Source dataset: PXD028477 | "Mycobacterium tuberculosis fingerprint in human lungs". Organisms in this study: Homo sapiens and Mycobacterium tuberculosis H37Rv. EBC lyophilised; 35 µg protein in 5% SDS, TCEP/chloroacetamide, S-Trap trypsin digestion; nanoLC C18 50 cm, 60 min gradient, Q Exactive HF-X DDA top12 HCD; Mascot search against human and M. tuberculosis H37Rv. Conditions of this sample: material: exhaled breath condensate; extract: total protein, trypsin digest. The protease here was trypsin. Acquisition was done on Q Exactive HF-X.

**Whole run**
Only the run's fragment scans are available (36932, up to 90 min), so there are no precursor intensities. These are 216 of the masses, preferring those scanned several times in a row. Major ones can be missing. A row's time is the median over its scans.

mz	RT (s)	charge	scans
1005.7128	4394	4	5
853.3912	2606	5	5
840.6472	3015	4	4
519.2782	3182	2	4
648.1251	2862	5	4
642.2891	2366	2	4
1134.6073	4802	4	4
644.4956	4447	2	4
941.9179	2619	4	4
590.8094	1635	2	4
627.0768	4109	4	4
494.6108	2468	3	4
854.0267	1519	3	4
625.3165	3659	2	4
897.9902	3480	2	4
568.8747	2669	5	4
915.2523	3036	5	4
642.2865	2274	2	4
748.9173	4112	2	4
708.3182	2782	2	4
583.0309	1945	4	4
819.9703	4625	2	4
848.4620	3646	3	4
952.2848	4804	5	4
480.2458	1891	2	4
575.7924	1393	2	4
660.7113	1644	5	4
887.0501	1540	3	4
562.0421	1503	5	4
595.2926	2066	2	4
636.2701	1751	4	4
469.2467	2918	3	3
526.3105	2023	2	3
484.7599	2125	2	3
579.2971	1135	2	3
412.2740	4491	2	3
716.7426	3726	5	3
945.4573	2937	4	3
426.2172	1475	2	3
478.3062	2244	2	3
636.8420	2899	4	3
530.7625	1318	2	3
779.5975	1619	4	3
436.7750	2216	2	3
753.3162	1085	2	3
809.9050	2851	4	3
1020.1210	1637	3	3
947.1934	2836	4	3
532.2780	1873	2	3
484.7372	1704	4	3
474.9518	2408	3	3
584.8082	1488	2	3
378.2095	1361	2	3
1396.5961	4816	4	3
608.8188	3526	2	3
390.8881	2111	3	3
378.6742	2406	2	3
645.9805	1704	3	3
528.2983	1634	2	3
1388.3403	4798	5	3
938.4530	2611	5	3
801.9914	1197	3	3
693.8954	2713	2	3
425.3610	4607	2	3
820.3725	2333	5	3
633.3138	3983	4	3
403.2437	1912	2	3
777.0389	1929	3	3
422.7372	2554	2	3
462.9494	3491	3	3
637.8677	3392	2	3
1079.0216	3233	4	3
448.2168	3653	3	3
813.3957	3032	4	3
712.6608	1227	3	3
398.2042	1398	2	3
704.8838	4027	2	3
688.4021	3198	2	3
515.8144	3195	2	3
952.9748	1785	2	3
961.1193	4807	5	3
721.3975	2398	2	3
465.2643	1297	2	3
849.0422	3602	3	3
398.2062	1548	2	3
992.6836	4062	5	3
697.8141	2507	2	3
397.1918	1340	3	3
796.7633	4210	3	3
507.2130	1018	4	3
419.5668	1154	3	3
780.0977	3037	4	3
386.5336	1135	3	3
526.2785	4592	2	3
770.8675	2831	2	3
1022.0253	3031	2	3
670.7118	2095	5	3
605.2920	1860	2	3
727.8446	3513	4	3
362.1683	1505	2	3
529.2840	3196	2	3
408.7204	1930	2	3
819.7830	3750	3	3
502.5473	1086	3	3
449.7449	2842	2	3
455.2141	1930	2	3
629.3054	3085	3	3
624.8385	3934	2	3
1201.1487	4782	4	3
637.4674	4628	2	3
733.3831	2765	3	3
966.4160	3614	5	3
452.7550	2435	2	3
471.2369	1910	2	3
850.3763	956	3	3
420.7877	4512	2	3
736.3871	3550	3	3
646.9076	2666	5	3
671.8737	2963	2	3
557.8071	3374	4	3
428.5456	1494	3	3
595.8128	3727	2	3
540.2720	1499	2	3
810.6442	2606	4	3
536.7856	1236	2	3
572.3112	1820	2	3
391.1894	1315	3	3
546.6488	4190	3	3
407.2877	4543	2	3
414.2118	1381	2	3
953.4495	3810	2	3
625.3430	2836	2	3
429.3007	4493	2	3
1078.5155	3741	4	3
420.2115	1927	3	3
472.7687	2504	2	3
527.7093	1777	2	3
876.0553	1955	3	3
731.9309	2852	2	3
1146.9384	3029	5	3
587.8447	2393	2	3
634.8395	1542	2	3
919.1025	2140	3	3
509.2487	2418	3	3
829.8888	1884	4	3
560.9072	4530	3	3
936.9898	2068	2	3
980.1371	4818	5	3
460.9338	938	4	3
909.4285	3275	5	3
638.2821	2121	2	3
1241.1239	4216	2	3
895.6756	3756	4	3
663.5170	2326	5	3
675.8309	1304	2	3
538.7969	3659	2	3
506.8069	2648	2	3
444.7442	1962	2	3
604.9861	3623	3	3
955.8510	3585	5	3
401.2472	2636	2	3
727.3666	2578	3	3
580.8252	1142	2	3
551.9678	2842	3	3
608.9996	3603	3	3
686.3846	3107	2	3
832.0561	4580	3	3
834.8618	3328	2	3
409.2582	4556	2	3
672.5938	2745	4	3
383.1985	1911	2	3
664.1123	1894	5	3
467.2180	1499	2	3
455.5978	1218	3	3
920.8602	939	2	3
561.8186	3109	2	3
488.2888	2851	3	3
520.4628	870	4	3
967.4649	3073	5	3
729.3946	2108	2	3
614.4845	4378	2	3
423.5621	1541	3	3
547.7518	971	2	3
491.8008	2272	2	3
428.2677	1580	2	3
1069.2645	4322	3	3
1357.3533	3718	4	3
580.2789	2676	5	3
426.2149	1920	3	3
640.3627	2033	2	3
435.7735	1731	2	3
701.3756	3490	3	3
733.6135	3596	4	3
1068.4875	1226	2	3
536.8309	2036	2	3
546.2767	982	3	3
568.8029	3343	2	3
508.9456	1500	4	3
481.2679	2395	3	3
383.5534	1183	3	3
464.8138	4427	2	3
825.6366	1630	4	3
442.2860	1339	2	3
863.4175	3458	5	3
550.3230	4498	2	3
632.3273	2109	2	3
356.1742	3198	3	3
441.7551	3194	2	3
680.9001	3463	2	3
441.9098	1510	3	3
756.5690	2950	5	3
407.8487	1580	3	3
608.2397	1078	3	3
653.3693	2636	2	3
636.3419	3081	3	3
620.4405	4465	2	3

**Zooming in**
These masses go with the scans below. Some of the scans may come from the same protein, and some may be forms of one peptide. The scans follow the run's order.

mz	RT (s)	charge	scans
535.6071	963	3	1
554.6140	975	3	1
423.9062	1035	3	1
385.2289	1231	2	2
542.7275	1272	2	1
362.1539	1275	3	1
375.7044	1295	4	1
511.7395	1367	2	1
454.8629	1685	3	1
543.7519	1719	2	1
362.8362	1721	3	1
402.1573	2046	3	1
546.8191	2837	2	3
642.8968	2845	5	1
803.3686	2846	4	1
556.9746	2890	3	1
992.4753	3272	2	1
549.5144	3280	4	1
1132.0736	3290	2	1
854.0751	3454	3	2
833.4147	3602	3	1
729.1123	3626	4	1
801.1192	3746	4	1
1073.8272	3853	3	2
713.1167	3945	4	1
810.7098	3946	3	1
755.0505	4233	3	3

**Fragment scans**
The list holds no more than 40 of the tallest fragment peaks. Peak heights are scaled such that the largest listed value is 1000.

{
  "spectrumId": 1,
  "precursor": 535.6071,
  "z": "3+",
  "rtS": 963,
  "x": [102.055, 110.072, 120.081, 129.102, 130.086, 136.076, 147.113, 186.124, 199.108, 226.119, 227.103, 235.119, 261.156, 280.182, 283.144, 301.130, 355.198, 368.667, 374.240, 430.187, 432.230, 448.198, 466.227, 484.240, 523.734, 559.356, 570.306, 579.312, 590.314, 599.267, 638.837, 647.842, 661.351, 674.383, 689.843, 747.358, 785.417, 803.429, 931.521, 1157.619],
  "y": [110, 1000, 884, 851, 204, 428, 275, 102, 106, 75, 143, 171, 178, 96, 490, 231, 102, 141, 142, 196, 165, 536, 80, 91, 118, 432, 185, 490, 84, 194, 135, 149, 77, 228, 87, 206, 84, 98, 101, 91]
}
Candidates, best first:
1. FYHPEKEDGKLNK (0.99)
Peak identities:
imm(E): 102.055
imm(H): 110.072
imm(F): 120.081
y1-H2O: 129.102
y1-NH3: 130.086
imm(Y): 136.076
y1: 147.113
GK internal: 186.124
PE-CO internal: 199.108
PE internal: 227.103
HP internal: 235.119
y2: 261.156
y5++: 280.182
a2: 283.144
YH internal: 301.130
PEK internal: 355.198
y3: 374.240
b3-H2O: 430.187
y11+++: 432.230
b3: 448.198
PEKE internal: 484.240
b8++: 523.734
y5: 559.356
y10-H2O++: 570.306
y10++: 579.312
PEKED internal: 599.267
y11-H2O++: 638.837
y11++: 647.842
y6: 674.383
y7-H2O: 785.417
y7: 803.429
y8: 931.521
y10: 1157.619

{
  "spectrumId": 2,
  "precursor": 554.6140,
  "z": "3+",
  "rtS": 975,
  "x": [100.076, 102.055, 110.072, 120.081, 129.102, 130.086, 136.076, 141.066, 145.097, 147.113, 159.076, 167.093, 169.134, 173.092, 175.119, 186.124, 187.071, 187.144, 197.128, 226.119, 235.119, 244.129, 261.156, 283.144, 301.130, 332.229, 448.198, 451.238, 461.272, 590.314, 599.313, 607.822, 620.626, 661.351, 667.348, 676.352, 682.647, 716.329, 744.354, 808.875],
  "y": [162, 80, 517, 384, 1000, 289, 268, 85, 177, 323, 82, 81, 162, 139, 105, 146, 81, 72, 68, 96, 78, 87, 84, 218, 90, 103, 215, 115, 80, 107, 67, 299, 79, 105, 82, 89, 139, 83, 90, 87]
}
Candidates, best first:
1. FYHPEK[Carbamidomethyl]EDGKLNK (0.15)
2. FYHPEKEDGK[Carbamidomethyl]LNK (0.15)
The site of the modification is ambiguous.
Peak identities, assuming the first:
imm(E): 102.055
imm(H): 110.072
imm(F): 120.081
y1-H2O: 129.102
y1-NH3: 130.086
imm(Y): 136.076
y1: 147.113
GK internal: 186.124
HP internal: 235.119
y2-NH3: 244.129
y2: 261.156
a2: 283.144
YH internal: 301.130
b3: 448.198
y11+++: 451.238
y10-NH3++: 599.313
y10++: 607.822
y11-H2O++: 667.348
y11++: 676.352

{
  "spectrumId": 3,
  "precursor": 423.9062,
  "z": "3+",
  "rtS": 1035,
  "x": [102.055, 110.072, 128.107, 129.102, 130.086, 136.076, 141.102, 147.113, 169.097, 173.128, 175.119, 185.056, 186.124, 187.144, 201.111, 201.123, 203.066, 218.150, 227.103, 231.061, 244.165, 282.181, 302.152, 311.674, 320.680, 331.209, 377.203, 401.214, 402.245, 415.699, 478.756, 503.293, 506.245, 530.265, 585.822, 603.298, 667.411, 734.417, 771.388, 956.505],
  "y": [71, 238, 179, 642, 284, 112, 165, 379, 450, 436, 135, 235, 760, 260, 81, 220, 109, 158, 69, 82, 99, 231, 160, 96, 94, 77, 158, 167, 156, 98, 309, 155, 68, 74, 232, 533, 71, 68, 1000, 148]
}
Candidates, best first:
1. VTIK[Carbamidomethyl]PAPETEK (0.90)
Peak identities:
imm(E): 102.055
y1-H2O: 129.102
y1-NH3: 130.086
PA-CO internal: 141.102
y1: 147.113
PA internal: 169.097
a2: 173.128
b2: 201.123
PE internal: 227.103
y5++: 302.152
y3: 377.203
y8++: 478.756
y4: 506.245
y10++: 585.822
y5: 603.298
b6: 667.411
y7: 771.388
y8: 956.505

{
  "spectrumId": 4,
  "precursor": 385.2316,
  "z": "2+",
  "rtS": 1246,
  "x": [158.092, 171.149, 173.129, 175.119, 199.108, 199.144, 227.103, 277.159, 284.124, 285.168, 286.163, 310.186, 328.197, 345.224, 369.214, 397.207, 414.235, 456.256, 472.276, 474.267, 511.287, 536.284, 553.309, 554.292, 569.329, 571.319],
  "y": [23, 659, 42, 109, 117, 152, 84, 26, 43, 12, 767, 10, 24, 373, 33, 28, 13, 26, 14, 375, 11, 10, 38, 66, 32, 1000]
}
Candidates, best first:
1. VVPEGIR (0.75)
Peak identities:
y1-NH3: 158.092
a2: 171.149
y1: 175.119
PE-CO internal: 199.108
b2: 199.144
PE internal: 227.103
y5-H2O++: 277.159
PEG internal: 284.124
y5++: 286.163
y3-NH3: 328.197
y3: 345.224
PEGI internal: 397.207
y4-H2O: 456.256
y4: 474.267
y5-H2O: 553.309
y5-NH3: 554.292
y5: 571.319

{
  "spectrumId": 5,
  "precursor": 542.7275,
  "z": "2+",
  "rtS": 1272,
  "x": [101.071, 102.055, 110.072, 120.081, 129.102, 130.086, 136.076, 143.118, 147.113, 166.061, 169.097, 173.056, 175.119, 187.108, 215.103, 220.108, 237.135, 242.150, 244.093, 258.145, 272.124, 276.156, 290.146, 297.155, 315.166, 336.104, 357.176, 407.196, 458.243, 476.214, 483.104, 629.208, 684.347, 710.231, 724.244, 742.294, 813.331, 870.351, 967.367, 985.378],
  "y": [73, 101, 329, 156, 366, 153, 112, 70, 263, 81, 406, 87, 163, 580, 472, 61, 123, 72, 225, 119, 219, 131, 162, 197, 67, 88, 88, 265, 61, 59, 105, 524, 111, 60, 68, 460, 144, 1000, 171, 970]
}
Candidates, best first:
1. VDGALC[Cysteinyl]MEK (0.90)
Peak identities:
imm(E): 102.055
y1-H2O: 129.102
y1-NH3: 130.086
y1: 147.113
DG internal: 173.056
a2: 187.108
b2: 215.103
GAL internal: 242.150
DGA internal: 244.093
y2-H2O: 258.145
b3: 272.124
y2: 276.156
LC[Cysteinyl] internal: 336.104
DGAL internal: 357.176
y3: 407.196
C[Cysteinyl]ME internal: 483.104
y4: 629.208
y5: 742.294
y6: 813.331
y7: 870.351
y8-H2O: 967.367
y8: 985.378

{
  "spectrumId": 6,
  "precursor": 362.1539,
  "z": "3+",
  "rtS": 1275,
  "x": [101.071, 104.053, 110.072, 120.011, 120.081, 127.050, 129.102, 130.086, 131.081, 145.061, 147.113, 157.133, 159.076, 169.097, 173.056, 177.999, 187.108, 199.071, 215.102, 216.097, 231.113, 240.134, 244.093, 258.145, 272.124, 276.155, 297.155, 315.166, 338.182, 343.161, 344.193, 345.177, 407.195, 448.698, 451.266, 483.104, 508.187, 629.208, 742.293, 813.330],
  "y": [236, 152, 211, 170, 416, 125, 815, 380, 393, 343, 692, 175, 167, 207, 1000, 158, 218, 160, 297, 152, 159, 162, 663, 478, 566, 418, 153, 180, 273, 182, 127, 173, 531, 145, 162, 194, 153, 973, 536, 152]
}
Same neutral mass as scan 5, in a different charge state and at about the same time. Shared peaks include scan 5's b2, b3, y1, y2, y3, y4, y5 and y6.
Candidates, best first:
1. VDGALC[Cysteinyl]MEK (0.90)
Peak identities:
imm(M): 104.053
y1-H2O: 129.102
y1-NH3: 130.086
DG-CO internal: 145.061
y1: 147.113
DG internal: 173.056
a2: 187.108
b2: 215.102
DGA internal: 244.093
y2-H2O: 258.145
b3: 272.124
y2: 276.155
a4: 315.166
b4: 343.161
y3: 407.195
C[Cysteinyl]ME internal: 483.104
y4: 629.208
y5: 742.293
y6: 813.330

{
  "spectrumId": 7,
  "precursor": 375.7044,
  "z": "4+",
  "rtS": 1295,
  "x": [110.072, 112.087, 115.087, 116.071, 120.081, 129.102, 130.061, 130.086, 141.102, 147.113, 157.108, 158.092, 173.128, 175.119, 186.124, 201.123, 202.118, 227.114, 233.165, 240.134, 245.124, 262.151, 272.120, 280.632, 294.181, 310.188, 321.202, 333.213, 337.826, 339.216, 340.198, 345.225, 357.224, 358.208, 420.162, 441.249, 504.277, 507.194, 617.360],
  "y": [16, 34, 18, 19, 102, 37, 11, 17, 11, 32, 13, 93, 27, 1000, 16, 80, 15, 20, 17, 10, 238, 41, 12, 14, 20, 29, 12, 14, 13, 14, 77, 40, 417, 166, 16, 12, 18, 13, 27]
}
Candidates, best first:
1. QGHNSVFLIK[Carbamidomethyl]GDK (0.35)
Peak identities:
imm(H): 110.072
imm(F): 120.081
y1-H2O: 129.102
y1-NH3: 130.086
y1: 147.113
a2: 158.092
b4-NH3: 420.162
y4: 504.277
b5-NH3: 507.194
y5: 617.360

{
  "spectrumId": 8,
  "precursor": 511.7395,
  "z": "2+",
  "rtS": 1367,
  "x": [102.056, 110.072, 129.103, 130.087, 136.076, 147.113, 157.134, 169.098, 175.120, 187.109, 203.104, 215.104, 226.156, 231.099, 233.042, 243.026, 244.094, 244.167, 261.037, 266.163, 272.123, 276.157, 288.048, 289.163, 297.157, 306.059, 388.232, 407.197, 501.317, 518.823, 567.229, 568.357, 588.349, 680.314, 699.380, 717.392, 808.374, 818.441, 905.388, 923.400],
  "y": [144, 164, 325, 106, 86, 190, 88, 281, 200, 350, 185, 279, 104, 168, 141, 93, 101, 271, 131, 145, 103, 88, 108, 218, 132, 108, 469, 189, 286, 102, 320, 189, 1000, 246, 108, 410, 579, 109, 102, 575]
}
Against scan 6, this peptide measures about 61.98 Da lighter. Shared peaks include scan 6's b2, b3, y1, y2 and y3. Moved by the same mass: scan 6's y4 to 567.229, y5 to 680.314.
Candidates, best first:
1. VDGALC[Carbamidomethyl]MEK (0.90)
Peak identities:
imm(E): 102.056
y1-H2O: 129.103
y1-NH3: 130.087
y1: 147.113
a2: 187.109
b2: 215.104
DGA internal: 244.094
b3: 272.123
y2: 276.157
y3: 407.197
y4: 567.229
y5: 680.314
y7: 808.374
y8-H2O: 905.388
y8: 923.400

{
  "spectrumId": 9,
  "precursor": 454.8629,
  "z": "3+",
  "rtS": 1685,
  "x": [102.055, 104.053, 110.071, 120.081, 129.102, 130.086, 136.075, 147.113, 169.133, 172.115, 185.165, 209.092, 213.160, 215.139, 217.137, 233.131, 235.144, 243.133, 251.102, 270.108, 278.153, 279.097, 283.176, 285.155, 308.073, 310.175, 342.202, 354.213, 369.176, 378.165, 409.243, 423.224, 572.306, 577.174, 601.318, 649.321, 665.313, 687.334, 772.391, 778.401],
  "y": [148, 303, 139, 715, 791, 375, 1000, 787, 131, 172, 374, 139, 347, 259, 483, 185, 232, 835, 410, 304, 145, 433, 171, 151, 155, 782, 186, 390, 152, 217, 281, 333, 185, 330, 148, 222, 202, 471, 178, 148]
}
Candidates, best first:
1. AC[Cysteinyl]EPGVDYVYK (0.80)
Peak identities:
imm(E): 102.055
y1-H2O: 129.102
y1-NH3: 130.086
imm(Y): 136.075
y1: 147.113
y2: 310.175
PGVD internal: 369.176
VDY internal: 378.165
y3: 409.243
y4: 572.306
b5: 577.174
y5: 687.334

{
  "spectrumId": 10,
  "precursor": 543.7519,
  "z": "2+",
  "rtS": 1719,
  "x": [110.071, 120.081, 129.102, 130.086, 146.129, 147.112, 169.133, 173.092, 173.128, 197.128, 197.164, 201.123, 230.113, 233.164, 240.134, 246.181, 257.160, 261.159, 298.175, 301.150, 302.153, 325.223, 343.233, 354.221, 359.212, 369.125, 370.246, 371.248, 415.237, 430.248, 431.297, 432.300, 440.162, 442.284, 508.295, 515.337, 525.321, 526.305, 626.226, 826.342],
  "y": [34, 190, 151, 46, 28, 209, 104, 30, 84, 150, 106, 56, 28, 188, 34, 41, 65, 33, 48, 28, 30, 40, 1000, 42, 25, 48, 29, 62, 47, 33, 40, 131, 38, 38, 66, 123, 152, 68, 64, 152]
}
Candidates, best first:
1. FISLGEAC[Cysteinyl]K (0.90)
Peak identities:
imm(F): 120.081
y1-H2O: 129.102
y1-NH3: 130.086
y1: 147.112
a2: 233.164
b2: 261.159
y2: 369.125
y3: 440.162
y5: 626.226
y7: 826.342

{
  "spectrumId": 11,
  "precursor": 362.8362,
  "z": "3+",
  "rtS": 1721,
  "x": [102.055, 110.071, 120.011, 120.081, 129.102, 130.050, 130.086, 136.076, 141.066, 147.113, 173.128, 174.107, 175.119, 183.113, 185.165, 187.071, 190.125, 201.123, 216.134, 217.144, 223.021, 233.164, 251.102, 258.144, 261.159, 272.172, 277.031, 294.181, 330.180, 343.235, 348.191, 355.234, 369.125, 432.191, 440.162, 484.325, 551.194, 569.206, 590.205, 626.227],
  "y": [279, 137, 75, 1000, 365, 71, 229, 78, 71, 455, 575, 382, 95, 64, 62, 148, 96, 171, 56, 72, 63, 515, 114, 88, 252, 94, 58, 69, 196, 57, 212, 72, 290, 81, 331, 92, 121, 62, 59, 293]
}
The same neutral mass as scan 10, in a different charge state and at about the same time. Recurring here: that scan's b2, y1, y2, y3 and y5.
Candidates, best first:
1. FISLGEAC[Cysteinyl]K (0.90)
Peak identities:
imm(E): 102.055
imm(F): 120.081
y1-H2O: 129.102
y1-NH3: 130.086
y1: 147.113
IS-CO internal: 173.128
IS-H2O internal: 183.113
GE internal: 187.071
IS internal: 201.123
a2: 233.164
SLG internal: 258.144
b2: 261.159
b3-H2O: 330.180
b3: 348.191
y2: 369.125
y3: 440.162
y4-H2O: 551.194
y4: 569.206
y5: 626.227

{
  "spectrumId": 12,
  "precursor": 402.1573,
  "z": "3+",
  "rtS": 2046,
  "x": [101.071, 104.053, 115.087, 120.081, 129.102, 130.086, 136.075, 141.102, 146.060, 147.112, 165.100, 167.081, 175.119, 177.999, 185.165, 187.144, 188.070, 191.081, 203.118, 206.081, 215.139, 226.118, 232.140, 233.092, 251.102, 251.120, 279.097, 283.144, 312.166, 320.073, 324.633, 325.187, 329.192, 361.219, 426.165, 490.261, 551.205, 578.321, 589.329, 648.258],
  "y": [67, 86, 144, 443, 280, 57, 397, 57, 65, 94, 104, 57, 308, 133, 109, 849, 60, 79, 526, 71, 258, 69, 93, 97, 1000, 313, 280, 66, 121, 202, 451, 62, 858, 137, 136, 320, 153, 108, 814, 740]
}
Candidates, best first:
1. DYFMPC[Cysteinyl]PGR (0.90)
Peak identities:
imm(M): 104.053
imm(F): 120.081
imm(Y): 136.075
y3++: 165.100
y1: 175.119
y2: 232.140
a2: 251.102
b2: 279.097
y3-NH3: 312.166
PC[Cysteinyl] internal: 320.073
y5++: 324.633
y3: 329.192
b3: 426.165
y4: 551.205
y5: 648.258

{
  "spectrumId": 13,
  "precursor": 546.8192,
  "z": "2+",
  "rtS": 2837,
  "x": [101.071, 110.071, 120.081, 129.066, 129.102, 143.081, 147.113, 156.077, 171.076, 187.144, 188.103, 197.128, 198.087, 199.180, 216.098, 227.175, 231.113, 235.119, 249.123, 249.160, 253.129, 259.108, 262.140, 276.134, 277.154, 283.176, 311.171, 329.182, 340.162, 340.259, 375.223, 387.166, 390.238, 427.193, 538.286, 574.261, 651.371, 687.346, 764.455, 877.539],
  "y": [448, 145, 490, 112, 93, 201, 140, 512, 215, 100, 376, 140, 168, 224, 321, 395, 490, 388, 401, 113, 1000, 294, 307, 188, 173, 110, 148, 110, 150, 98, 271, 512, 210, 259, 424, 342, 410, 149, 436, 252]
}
Candidates, best first:
1. NTLIIYLDK (0.99)
Peak identities:
y1-H2O: 129.102
y1: 147.113
a2: 188.103
b2-H2O: 198.087
b2: 216.098
y2: 262.140
b3-H2O: 311.171
b3: 329.182
LII internal: 340.259
y3: 375.223
IIY internal: 390.238
y4: 538.286
y5: 651.371
y6: 764.455
y7: 877.539

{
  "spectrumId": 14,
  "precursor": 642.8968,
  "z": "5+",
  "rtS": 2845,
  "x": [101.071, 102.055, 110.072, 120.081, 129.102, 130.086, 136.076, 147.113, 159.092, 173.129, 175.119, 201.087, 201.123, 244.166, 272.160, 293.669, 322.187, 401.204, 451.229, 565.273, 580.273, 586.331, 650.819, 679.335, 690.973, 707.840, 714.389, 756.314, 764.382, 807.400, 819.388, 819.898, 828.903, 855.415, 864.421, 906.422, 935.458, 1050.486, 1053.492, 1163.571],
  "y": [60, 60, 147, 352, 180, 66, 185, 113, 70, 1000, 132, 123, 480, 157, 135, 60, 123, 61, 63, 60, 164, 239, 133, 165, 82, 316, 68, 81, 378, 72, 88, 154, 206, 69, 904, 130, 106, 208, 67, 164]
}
Candidates, best first:
1. C[Cysteinyl]SPHLVLSALTSDNHGATYAFSGTHYWR (0.35)
Peak identities:
imm(H): 110.072
imm(F): 120.081
imm(Y): 136.076
imm(W): 159.092
y1: 175.119
y18+++: 690.973
b6: 756.314
y6: 819.388
y7: 906.422
y25+++: 935.458
y8: 1053.492

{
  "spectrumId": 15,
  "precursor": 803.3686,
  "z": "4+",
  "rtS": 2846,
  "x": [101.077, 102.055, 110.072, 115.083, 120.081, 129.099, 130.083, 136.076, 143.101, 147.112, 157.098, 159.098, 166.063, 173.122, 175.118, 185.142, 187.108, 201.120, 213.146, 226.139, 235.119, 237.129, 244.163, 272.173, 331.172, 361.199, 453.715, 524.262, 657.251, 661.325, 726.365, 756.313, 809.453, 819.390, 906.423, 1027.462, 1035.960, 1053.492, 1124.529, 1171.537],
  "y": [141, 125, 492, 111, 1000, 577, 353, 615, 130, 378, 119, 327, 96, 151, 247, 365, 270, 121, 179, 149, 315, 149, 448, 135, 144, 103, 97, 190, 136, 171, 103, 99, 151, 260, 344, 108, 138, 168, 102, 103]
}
Candidates, best first:
1. C[Cysteinyl]SPHLVLSALTSDNHGATYAFSGTHYWR (0.35)
Peak identities:
imm(H): 110.072
imm(F): 120.081
imm(Y): 136.076
y1: 175.118
PH internal: 235.119
y2: 361.199
y7++: 453.715
y3: 524.262
b5: 657.251
y4: 661.325
b6: 756.313
y6: 819.390
y7: 906.423
b9: 1027.462
y18++: 1035.960
y8: 1053.492
y9: 1124.529
y21++: 1171.537

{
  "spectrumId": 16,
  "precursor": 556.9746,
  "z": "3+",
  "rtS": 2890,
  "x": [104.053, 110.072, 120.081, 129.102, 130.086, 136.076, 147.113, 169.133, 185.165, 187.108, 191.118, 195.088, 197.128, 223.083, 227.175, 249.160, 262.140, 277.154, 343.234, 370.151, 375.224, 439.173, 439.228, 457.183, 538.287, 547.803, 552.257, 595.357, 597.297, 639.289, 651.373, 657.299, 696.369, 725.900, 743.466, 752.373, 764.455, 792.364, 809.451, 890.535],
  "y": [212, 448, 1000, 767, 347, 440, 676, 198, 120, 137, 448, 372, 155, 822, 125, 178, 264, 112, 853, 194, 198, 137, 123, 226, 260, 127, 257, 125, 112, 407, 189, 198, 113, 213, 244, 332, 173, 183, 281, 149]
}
Compared with scan 13, this peptide measures about 576.28 Da heavier. The peaks in common include that scan's y1, y2, y3, y4, y5 and y6. Shifted by that mass: scan 13's b2 to 792.364 (b7 here).
Candidates, best first:
1. AFSDRNTLIIYLDK (0.90)
Peak identities:
imm(F): 120.081
y1-H2O: 129.102
y1-NH3: 130.086
imm(Y): 136.076
y1: 147.113
a2: 191.118
y2: 262.140
y3: 375.224
y4: 538.287
y5: 651.373
y12++: 725.900
y6: 764.455
b7: 792.364

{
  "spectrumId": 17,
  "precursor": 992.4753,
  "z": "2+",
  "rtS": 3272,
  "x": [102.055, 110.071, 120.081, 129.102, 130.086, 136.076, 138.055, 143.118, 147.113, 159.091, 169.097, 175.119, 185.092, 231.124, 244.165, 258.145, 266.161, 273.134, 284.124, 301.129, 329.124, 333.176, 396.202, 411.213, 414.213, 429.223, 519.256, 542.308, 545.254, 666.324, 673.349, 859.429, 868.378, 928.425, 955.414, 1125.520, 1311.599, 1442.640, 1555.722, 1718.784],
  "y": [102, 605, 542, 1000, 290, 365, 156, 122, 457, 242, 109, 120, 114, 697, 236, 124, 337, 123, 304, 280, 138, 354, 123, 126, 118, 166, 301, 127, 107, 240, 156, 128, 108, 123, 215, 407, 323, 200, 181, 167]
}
Candidates, best first:
1. KHYLMWGLSSDFWGEK (0.99)
Peak identities:
imm(E): 102.055
imm(H): 110.071
imm(F): 120.081
y1-H2O: 129.102
y1-NH3: 130.086
imm(Y): 136.076
y1: 147.113
imm(W): 159.091
y2-H2O: 258.145
b2: 266.161
HY-CO internal: 273.134
HY internal: 301.129
y3: 333.176
b3-H2O: 411.213
HYL internal: 414.213
b3: 429.223
y4: 519.256
b4: 542.308
HYLM internal: 545.254
y5: 666.324
b5: 673.349
b6: 859.429
y7: 868.378
y15++: 928.425
y8: 955.414
y10: 1125.520
y11: 1311.599
y12: 1442.640
y13: 1555.722
y14: 1718.784

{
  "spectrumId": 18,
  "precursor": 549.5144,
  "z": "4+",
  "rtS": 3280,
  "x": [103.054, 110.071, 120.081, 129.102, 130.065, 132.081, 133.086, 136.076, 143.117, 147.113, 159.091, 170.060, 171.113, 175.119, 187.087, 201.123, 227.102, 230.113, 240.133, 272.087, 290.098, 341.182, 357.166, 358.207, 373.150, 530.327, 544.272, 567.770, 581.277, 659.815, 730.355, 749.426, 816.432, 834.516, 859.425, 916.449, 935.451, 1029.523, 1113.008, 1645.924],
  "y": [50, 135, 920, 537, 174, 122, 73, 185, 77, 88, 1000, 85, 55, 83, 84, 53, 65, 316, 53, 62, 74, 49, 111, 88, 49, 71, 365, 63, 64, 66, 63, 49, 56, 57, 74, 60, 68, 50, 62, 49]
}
Relative to scan 17, this peptide measures about 211.09 Da heavier. Recurring here: scan 17's b6. Shifted by that mass: scan 17's y1 to 358.207 (y3 here), y3 to 544.272 (y5 here), y4 to 730.355 (y6 here).
Candidates, best first:
1. KHYLMWGLSSDFWGEKPN (0.90)
Peak identities:
imm(H): 110.071
imm(F): 120.081
imm(Y): 136.076
GL-CO internal: 143.117
imm(W): 159.091
GL internal: 171.113
LS internal: 201.123
y2: 230.113
SSD-H2O internal: 272.087
SSD internal: 290.098
y3-NH3: 341.182
y6-NH3++: 357.166
y3: 358.207
WGE internal: 373.150
y5: 544.272
b11++: 659.815
y6: 730.355
b6: 859.425
b7: 916.449
b8: 1029.523

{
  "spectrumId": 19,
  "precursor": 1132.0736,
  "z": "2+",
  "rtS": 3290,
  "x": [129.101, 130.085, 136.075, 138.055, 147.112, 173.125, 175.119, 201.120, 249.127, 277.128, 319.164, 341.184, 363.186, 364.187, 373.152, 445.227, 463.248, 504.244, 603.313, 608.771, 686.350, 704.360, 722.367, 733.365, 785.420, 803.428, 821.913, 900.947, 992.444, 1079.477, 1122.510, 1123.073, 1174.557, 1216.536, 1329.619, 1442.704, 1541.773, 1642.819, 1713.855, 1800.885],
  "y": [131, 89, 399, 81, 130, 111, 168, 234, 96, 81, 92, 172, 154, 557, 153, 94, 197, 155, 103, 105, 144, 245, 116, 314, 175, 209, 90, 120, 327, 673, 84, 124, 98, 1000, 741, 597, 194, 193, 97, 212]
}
Candidates, best first:
1. SLYVSATVILHSGSDMVQAER (0.99)
Peak identities:
imm(Y): 136.075
y1: 175.119
b2: 201.120
b3: 364.187
b6-H2O: 603.313
y11++: 608.771
b7-H2O: 704.360
b7: 722.367
y6: 733.365
b8-H2O: 803.428
y15++: 821.913
y17++: 900.947
y9: 992.444
y10: 1079.477
prec-H2O++: 1123.073
y11: 1216.536
y12: 1329.619
y13: 1442.704
y14: 1541.773
y15: 1642.819
y16: 1713.855
y17: 1800.885

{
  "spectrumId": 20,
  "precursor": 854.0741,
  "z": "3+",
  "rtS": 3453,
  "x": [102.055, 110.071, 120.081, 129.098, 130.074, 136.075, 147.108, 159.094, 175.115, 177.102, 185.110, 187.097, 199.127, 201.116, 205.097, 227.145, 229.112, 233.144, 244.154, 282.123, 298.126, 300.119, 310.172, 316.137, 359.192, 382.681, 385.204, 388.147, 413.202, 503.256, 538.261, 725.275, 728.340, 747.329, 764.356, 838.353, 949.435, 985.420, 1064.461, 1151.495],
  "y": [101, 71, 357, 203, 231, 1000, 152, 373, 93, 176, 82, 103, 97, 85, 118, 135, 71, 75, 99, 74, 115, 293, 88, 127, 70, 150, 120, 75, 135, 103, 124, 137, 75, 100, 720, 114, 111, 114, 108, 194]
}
Candidates, best first:
1. EVGTPHGIILDSVDAAFIC[Cysteinyl]PGSSR (0.40)
Peak identities:
a1: 102.055
imm(H): 110.071
imm(F): 120.081
y5: 503.256
y6: 725.275
y7: 838.353
y8: 985.420

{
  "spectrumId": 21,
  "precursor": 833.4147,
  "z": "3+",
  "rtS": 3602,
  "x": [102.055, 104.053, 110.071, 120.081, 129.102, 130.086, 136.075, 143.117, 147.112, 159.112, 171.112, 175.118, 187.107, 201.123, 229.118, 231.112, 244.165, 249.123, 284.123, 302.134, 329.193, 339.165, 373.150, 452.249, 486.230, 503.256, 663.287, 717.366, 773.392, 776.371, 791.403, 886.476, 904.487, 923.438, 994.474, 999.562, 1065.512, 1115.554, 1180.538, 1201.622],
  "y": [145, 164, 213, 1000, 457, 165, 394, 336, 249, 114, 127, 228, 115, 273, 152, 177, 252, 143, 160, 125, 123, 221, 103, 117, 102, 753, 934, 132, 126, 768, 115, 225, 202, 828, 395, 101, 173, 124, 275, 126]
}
Candidates, best first:
1. EVGTPHGIILDSVDAAFIC[Carbamidomethyl]PGSSR (0.90)
Peak identities:
a1: 102.055
imm(H): 110.071
imm(F): 120.081
GI-CO internal: 143.117
SV-CO internal: 159.112
GI internal: 171.112
y1: 175.118
SV internal: 187.107
a2: 201.123
b2: 229.118
DSV-H2O internal: 284.123
DSV internal: 302.134
y5-NH3: 486.230
y5: 503.256
y6: 663.287
b14++: 717.366
b8-H2O: 773.392
y7: 776.371
b8: 791.403
b9-H2O: 886.476
b9: 904.487
y8: 923.438
y9: 994.474
b10-H2O: 999.562
y10: 1065.512
y11: 1180.538
b12-H2O: 1201.622

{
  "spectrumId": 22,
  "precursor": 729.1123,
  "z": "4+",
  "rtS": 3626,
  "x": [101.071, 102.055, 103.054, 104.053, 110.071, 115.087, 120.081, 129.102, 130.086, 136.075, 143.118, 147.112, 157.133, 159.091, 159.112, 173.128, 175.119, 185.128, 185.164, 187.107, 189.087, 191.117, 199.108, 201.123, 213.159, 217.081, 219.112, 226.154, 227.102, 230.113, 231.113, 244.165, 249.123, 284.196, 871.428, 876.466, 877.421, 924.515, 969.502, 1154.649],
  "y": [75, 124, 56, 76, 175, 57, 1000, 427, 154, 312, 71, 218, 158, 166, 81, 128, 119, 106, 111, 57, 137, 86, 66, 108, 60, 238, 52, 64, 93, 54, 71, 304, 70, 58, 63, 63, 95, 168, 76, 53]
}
Candidates, best first:
1. SEFPESWLWNVEDLKEPPKN[Ammonia-loss]GISTK (0.35)
Peak identities:
imm(E): 102.055
imm(F): 120.081
y1-H2O: 129.102
y1-NH3: 130.086
y1: 147.112
imm(W): 159.091
a2: 189.087
b2: 217.081
y16++: 876.466
y9: 924.515
y17++: 969.502

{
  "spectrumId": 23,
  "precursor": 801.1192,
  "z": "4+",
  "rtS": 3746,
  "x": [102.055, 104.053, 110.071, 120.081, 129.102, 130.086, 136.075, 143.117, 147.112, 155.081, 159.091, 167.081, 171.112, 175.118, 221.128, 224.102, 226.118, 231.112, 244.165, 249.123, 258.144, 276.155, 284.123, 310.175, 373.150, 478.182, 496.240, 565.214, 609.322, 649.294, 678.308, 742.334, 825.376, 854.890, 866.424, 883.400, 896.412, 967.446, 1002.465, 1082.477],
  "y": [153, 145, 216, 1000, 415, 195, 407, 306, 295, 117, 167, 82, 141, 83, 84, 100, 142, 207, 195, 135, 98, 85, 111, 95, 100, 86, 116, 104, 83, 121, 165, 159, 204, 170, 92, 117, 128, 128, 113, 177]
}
Candidates, best first:
1. D[Dehydrated]GWHSWPIAHQWPQGPSAVDAAFSWEEK (0.35)
Peak identities:
imm(E): 102.055
imm(H): 110.071
imm(F): 120.081
y1-H2O: 129.102
y1-NH3: 130.086
AV-CO internal: 143.117
y1: 147.112
GP internal: 155.081
imm(W): 159.091
AV internal: 171.112
PQ internal: 226.118
y2-H2O: 258.144
y2: 276.155
b4: 478.182
b5: 565.214
b11++: 649.294
y5: 678.308
b12++: 742.334
y6: 825.376
b14++: 854.890
b15++: 883.400
y7: 896.412
y8: 967.446
y9: 1082.477

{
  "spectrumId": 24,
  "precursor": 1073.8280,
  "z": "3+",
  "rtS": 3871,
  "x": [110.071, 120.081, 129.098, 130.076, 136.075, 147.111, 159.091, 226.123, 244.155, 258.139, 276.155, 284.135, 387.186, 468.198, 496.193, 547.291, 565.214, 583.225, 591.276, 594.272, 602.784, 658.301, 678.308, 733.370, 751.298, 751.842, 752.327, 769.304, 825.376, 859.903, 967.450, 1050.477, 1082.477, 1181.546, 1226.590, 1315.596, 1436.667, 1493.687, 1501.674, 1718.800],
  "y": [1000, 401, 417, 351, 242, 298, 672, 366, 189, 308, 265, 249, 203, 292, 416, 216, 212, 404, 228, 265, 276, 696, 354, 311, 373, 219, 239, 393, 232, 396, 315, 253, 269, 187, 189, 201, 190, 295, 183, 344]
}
Candidates, best first:
1. DGWHSWPIAHQWPQGPSAVDAAFSWEEK (0.99)
Peak identities:
imm(H): 110.071
imm(F): 120.081
y1: 147.111
imm(W): 159.091
y2: 276.155
y3-H2O: 387.186
a4: 468.198
b4: 496.193
b5-H2O: 565.214
b5: 583.225
y4: 591.276
b10++: 594.272
b11++: 658.301
y5: 678.308
b6-H2O: 751.298
b6: 769.304
y6: 825.376
y16++: 859.903
y8: 967.450
b9: 1050.477
y9: 1082.477
y10: 1181.546
b11: 1315.596
y13: 1436.667
y14: 1493.687
b12: 1501.674
y16: 1718.800

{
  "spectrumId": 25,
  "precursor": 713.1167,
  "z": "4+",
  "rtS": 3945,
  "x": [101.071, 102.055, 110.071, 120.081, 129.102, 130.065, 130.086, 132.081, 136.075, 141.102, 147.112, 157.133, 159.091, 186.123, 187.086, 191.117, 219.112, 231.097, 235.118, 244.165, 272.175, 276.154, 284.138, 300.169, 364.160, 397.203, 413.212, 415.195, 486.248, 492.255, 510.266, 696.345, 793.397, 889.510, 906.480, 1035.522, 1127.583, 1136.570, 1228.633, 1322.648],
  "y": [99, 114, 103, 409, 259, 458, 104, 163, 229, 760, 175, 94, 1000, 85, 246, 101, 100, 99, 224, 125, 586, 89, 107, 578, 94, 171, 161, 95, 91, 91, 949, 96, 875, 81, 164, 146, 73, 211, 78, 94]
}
Candidates, best first:
1. LWWLDLK[Carbamidomethyl]SGAQATWTELPWPHEK (0.65)
2. LWWLD[Carbamidomethyl]LKSGAQATWTELPWPHEK (0.05)
The site of the modification is ambiguous.
Peak identities, assuming the first:
imm(Q): 101.071
imm(E): 102.055
imm(H): 110.071
y1-H2O: 129.102
y1-NH3: 130.086
y1: 147.112
imm(W): 159.091
TE internal: 231.097
PH internal: 235.118
a2: 272.175
y2: 276.154
PW internal: 284.138
b2: 300.169
PHE internal: 364.160
y6++: 397.203
y3: 413.212
WLD internal: 415.195
b3: 486.248
y4-H2O: 492.255
y4: 510.266
y5: 696.345
y6: 793.397
y7: 906.480
y8: 1035.522
y9: 1136.570
y10: 1322.648

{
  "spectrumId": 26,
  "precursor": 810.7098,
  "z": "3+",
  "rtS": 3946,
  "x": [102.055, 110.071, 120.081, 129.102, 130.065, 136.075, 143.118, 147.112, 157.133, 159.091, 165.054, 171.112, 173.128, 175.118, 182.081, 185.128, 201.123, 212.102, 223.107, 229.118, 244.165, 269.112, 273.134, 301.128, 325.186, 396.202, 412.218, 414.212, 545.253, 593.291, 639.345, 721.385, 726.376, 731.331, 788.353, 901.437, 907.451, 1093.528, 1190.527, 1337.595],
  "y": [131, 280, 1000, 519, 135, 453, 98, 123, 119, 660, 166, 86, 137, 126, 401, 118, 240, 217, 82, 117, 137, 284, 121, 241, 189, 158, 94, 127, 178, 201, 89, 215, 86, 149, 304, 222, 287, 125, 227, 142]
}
Candidates, best first:
1. HYLMWGLSSDFWGEKPNLSY (0.99)
Peak identities:
imm(E): 102.055
imm(H): 110.071
imm(F): 120.081
imm(Y): 136.075
GL-CO internal: 143.118
imm(W): 159.091
GL internal: 171.112
LS-CO internal: 173.128
y1: 182.081
LS internal: 201.123
PN internal: 212.102
y2: 269.112
b2: 301.128
PNL internal: 325.186
b3-H2O: 396.202
GEKP internal: 412.218
b3: 414.212
b4: 545.253
y5: 593.291
y6: 721.385
b5: 731.331
b6: 788.353
b7: 901.437
y8: 907.451
y9: 1093.528
b10: 1190.527
b11: 1337.595

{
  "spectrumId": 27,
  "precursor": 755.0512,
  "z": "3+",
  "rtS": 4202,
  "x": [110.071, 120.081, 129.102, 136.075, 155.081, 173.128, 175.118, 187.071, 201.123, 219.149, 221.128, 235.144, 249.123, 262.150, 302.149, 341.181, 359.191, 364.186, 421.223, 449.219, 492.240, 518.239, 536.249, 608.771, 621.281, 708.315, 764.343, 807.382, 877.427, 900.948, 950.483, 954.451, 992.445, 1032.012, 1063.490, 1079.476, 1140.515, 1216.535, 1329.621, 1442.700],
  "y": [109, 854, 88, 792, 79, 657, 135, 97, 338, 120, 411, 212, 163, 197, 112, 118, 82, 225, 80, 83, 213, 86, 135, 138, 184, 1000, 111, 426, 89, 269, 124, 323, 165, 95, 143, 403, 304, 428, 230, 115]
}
Same neutral mass as scan 19, at another charge, but 15 min later. Shared peaks include that scan's y1, y9, y10, y11, y11++, y12, y13 and y17++.
Candidates, best first:
1. SLYVSATVILHSGSDMVQAER (0.90)
Peak identities:
imm(H): 110.071
imm(Y): 136.075
a2: 173.128
y1: 175.118
b2: 201.123
VSAT internal: 359.191
b3: 364.186
y11++: 608.771
y17++: 900.948
y18++: 950.483
y9: 992.445
y19++: 1032.012
y10: 1079.476
y11: 1216.535
y12: 1329.621
y13: 1442.700
Likely also present: TFPGFFSPMLGEFVSETESR, charge 3, m/z 755.69; its peaks: b2 249.123, y2 262.150, y4 492.240, y5 621.281, y6 708.315, y7 807.382, y8 954.451, y10 1140.515

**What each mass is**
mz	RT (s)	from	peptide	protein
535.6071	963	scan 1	FYHPEKEDGKLNK	C3
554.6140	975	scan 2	FYHPEK[Carbamidomethyl]EDGKLNK (only a guess)	C3, if the peptide is right
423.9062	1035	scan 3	VTIK[Carbamidomethyl]PAPETEK	C3
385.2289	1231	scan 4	VVPEGIR (uncertain)	C3, if the peptide is right
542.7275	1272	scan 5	VDGALC[Cysteinyl]MEK	HPX
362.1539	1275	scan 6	VDGALC[Cysteinyl]MEK	HPX
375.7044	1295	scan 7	QGHNSVFLIK[Carbamidomethyl]GDK (only a guess)	HPX, if the peptide is right
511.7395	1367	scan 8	VDGALC[Carbamidomethyl]MEK	HPX
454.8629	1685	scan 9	AC[Cysteinyl]EPGVDYVYK (uncertain)	C3, if the peptide is right
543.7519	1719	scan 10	FISLGEAC[Cysteinyl]K	C3
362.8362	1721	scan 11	FISLGEAC[Cysteinyl]K	C3
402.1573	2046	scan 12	DYFMPC[Cysteinyl]PGR	HPX
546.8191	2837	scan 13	NTLIIYLDK	C3
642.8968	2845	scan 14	C[Cysteinyl]SPHLVLSALTSDNHGATYAFSGTHYWR (only a guess)	HPX, if the peptide is right
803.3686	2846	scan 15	C[Cysteinyl]SPHLVLSALTSDNHGATYAFSGTHYWR (only a guess)	HPX, if the peptide is right
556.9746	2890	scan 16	AFSDRNTLIIYLDK	C3
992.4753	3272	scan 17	KHYLMWGLSSDFWGEK	C3
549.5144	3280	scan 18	KHYLMWGLSSDFWGEKPN	C3
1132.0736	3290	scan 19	SLYVSATVILHSGSDMVQAER	C3
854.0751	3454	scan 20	EVGTPHGIILDSVDAAFIC[Cysteinyl]PGSSR (only a guess)	HPX, if the peptide is right
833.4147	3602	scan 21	EVGTPHGIILDSVDAAFIC[Carbamidomethyl]PGSSR	HPX
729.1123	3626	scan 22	SEFPESWLWNVEDLKEPPKN[Ammonia-loss]GISTK (only a guess)	C3, if the peptide is right
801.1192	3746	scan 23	D[Dehydrated]GWHSWPIAHQWPQGPSAVDAAFSWEEK (only a guess)	HPX, if the peptide is right
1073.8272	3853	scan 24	DGWHSWPIAHQWPQGPSAVDAAFSWEEK	HPX
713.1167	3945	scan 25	LWWLDLK[Carbamidomethyl]SGAQATWTELPWPHEK (uncertain)	HPX, if the peptide is right
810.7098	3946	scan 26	HYLMWGLSSDFWGEKPNLSY	C3
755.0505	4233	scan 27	SLYVSATVILHSGSDMVQAER	C3

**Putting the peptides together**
- Scans 1, 3, 10, 11, 13, 16, 17, 18, 19, 26 and 27: 9 peptides of Complement C3 (C3, P01024). These scans cover residues 323-343, 713-721, 1365-1375, 1437-1450, 1492-1504 and 1600-1620 of its 1663 residues. Scans 2, 4, 9 and 22 may belong here too.
- Scans 5, 6, 8, 12, 21 and 24: 4 peptides of Hemopexin (HPX, P02790). These scans cover residues 226-234, 290-317, 348-371 and 403-411 of its 462 residues. Scans 7, 14, 15, 20, 23 and 25 may belong here too.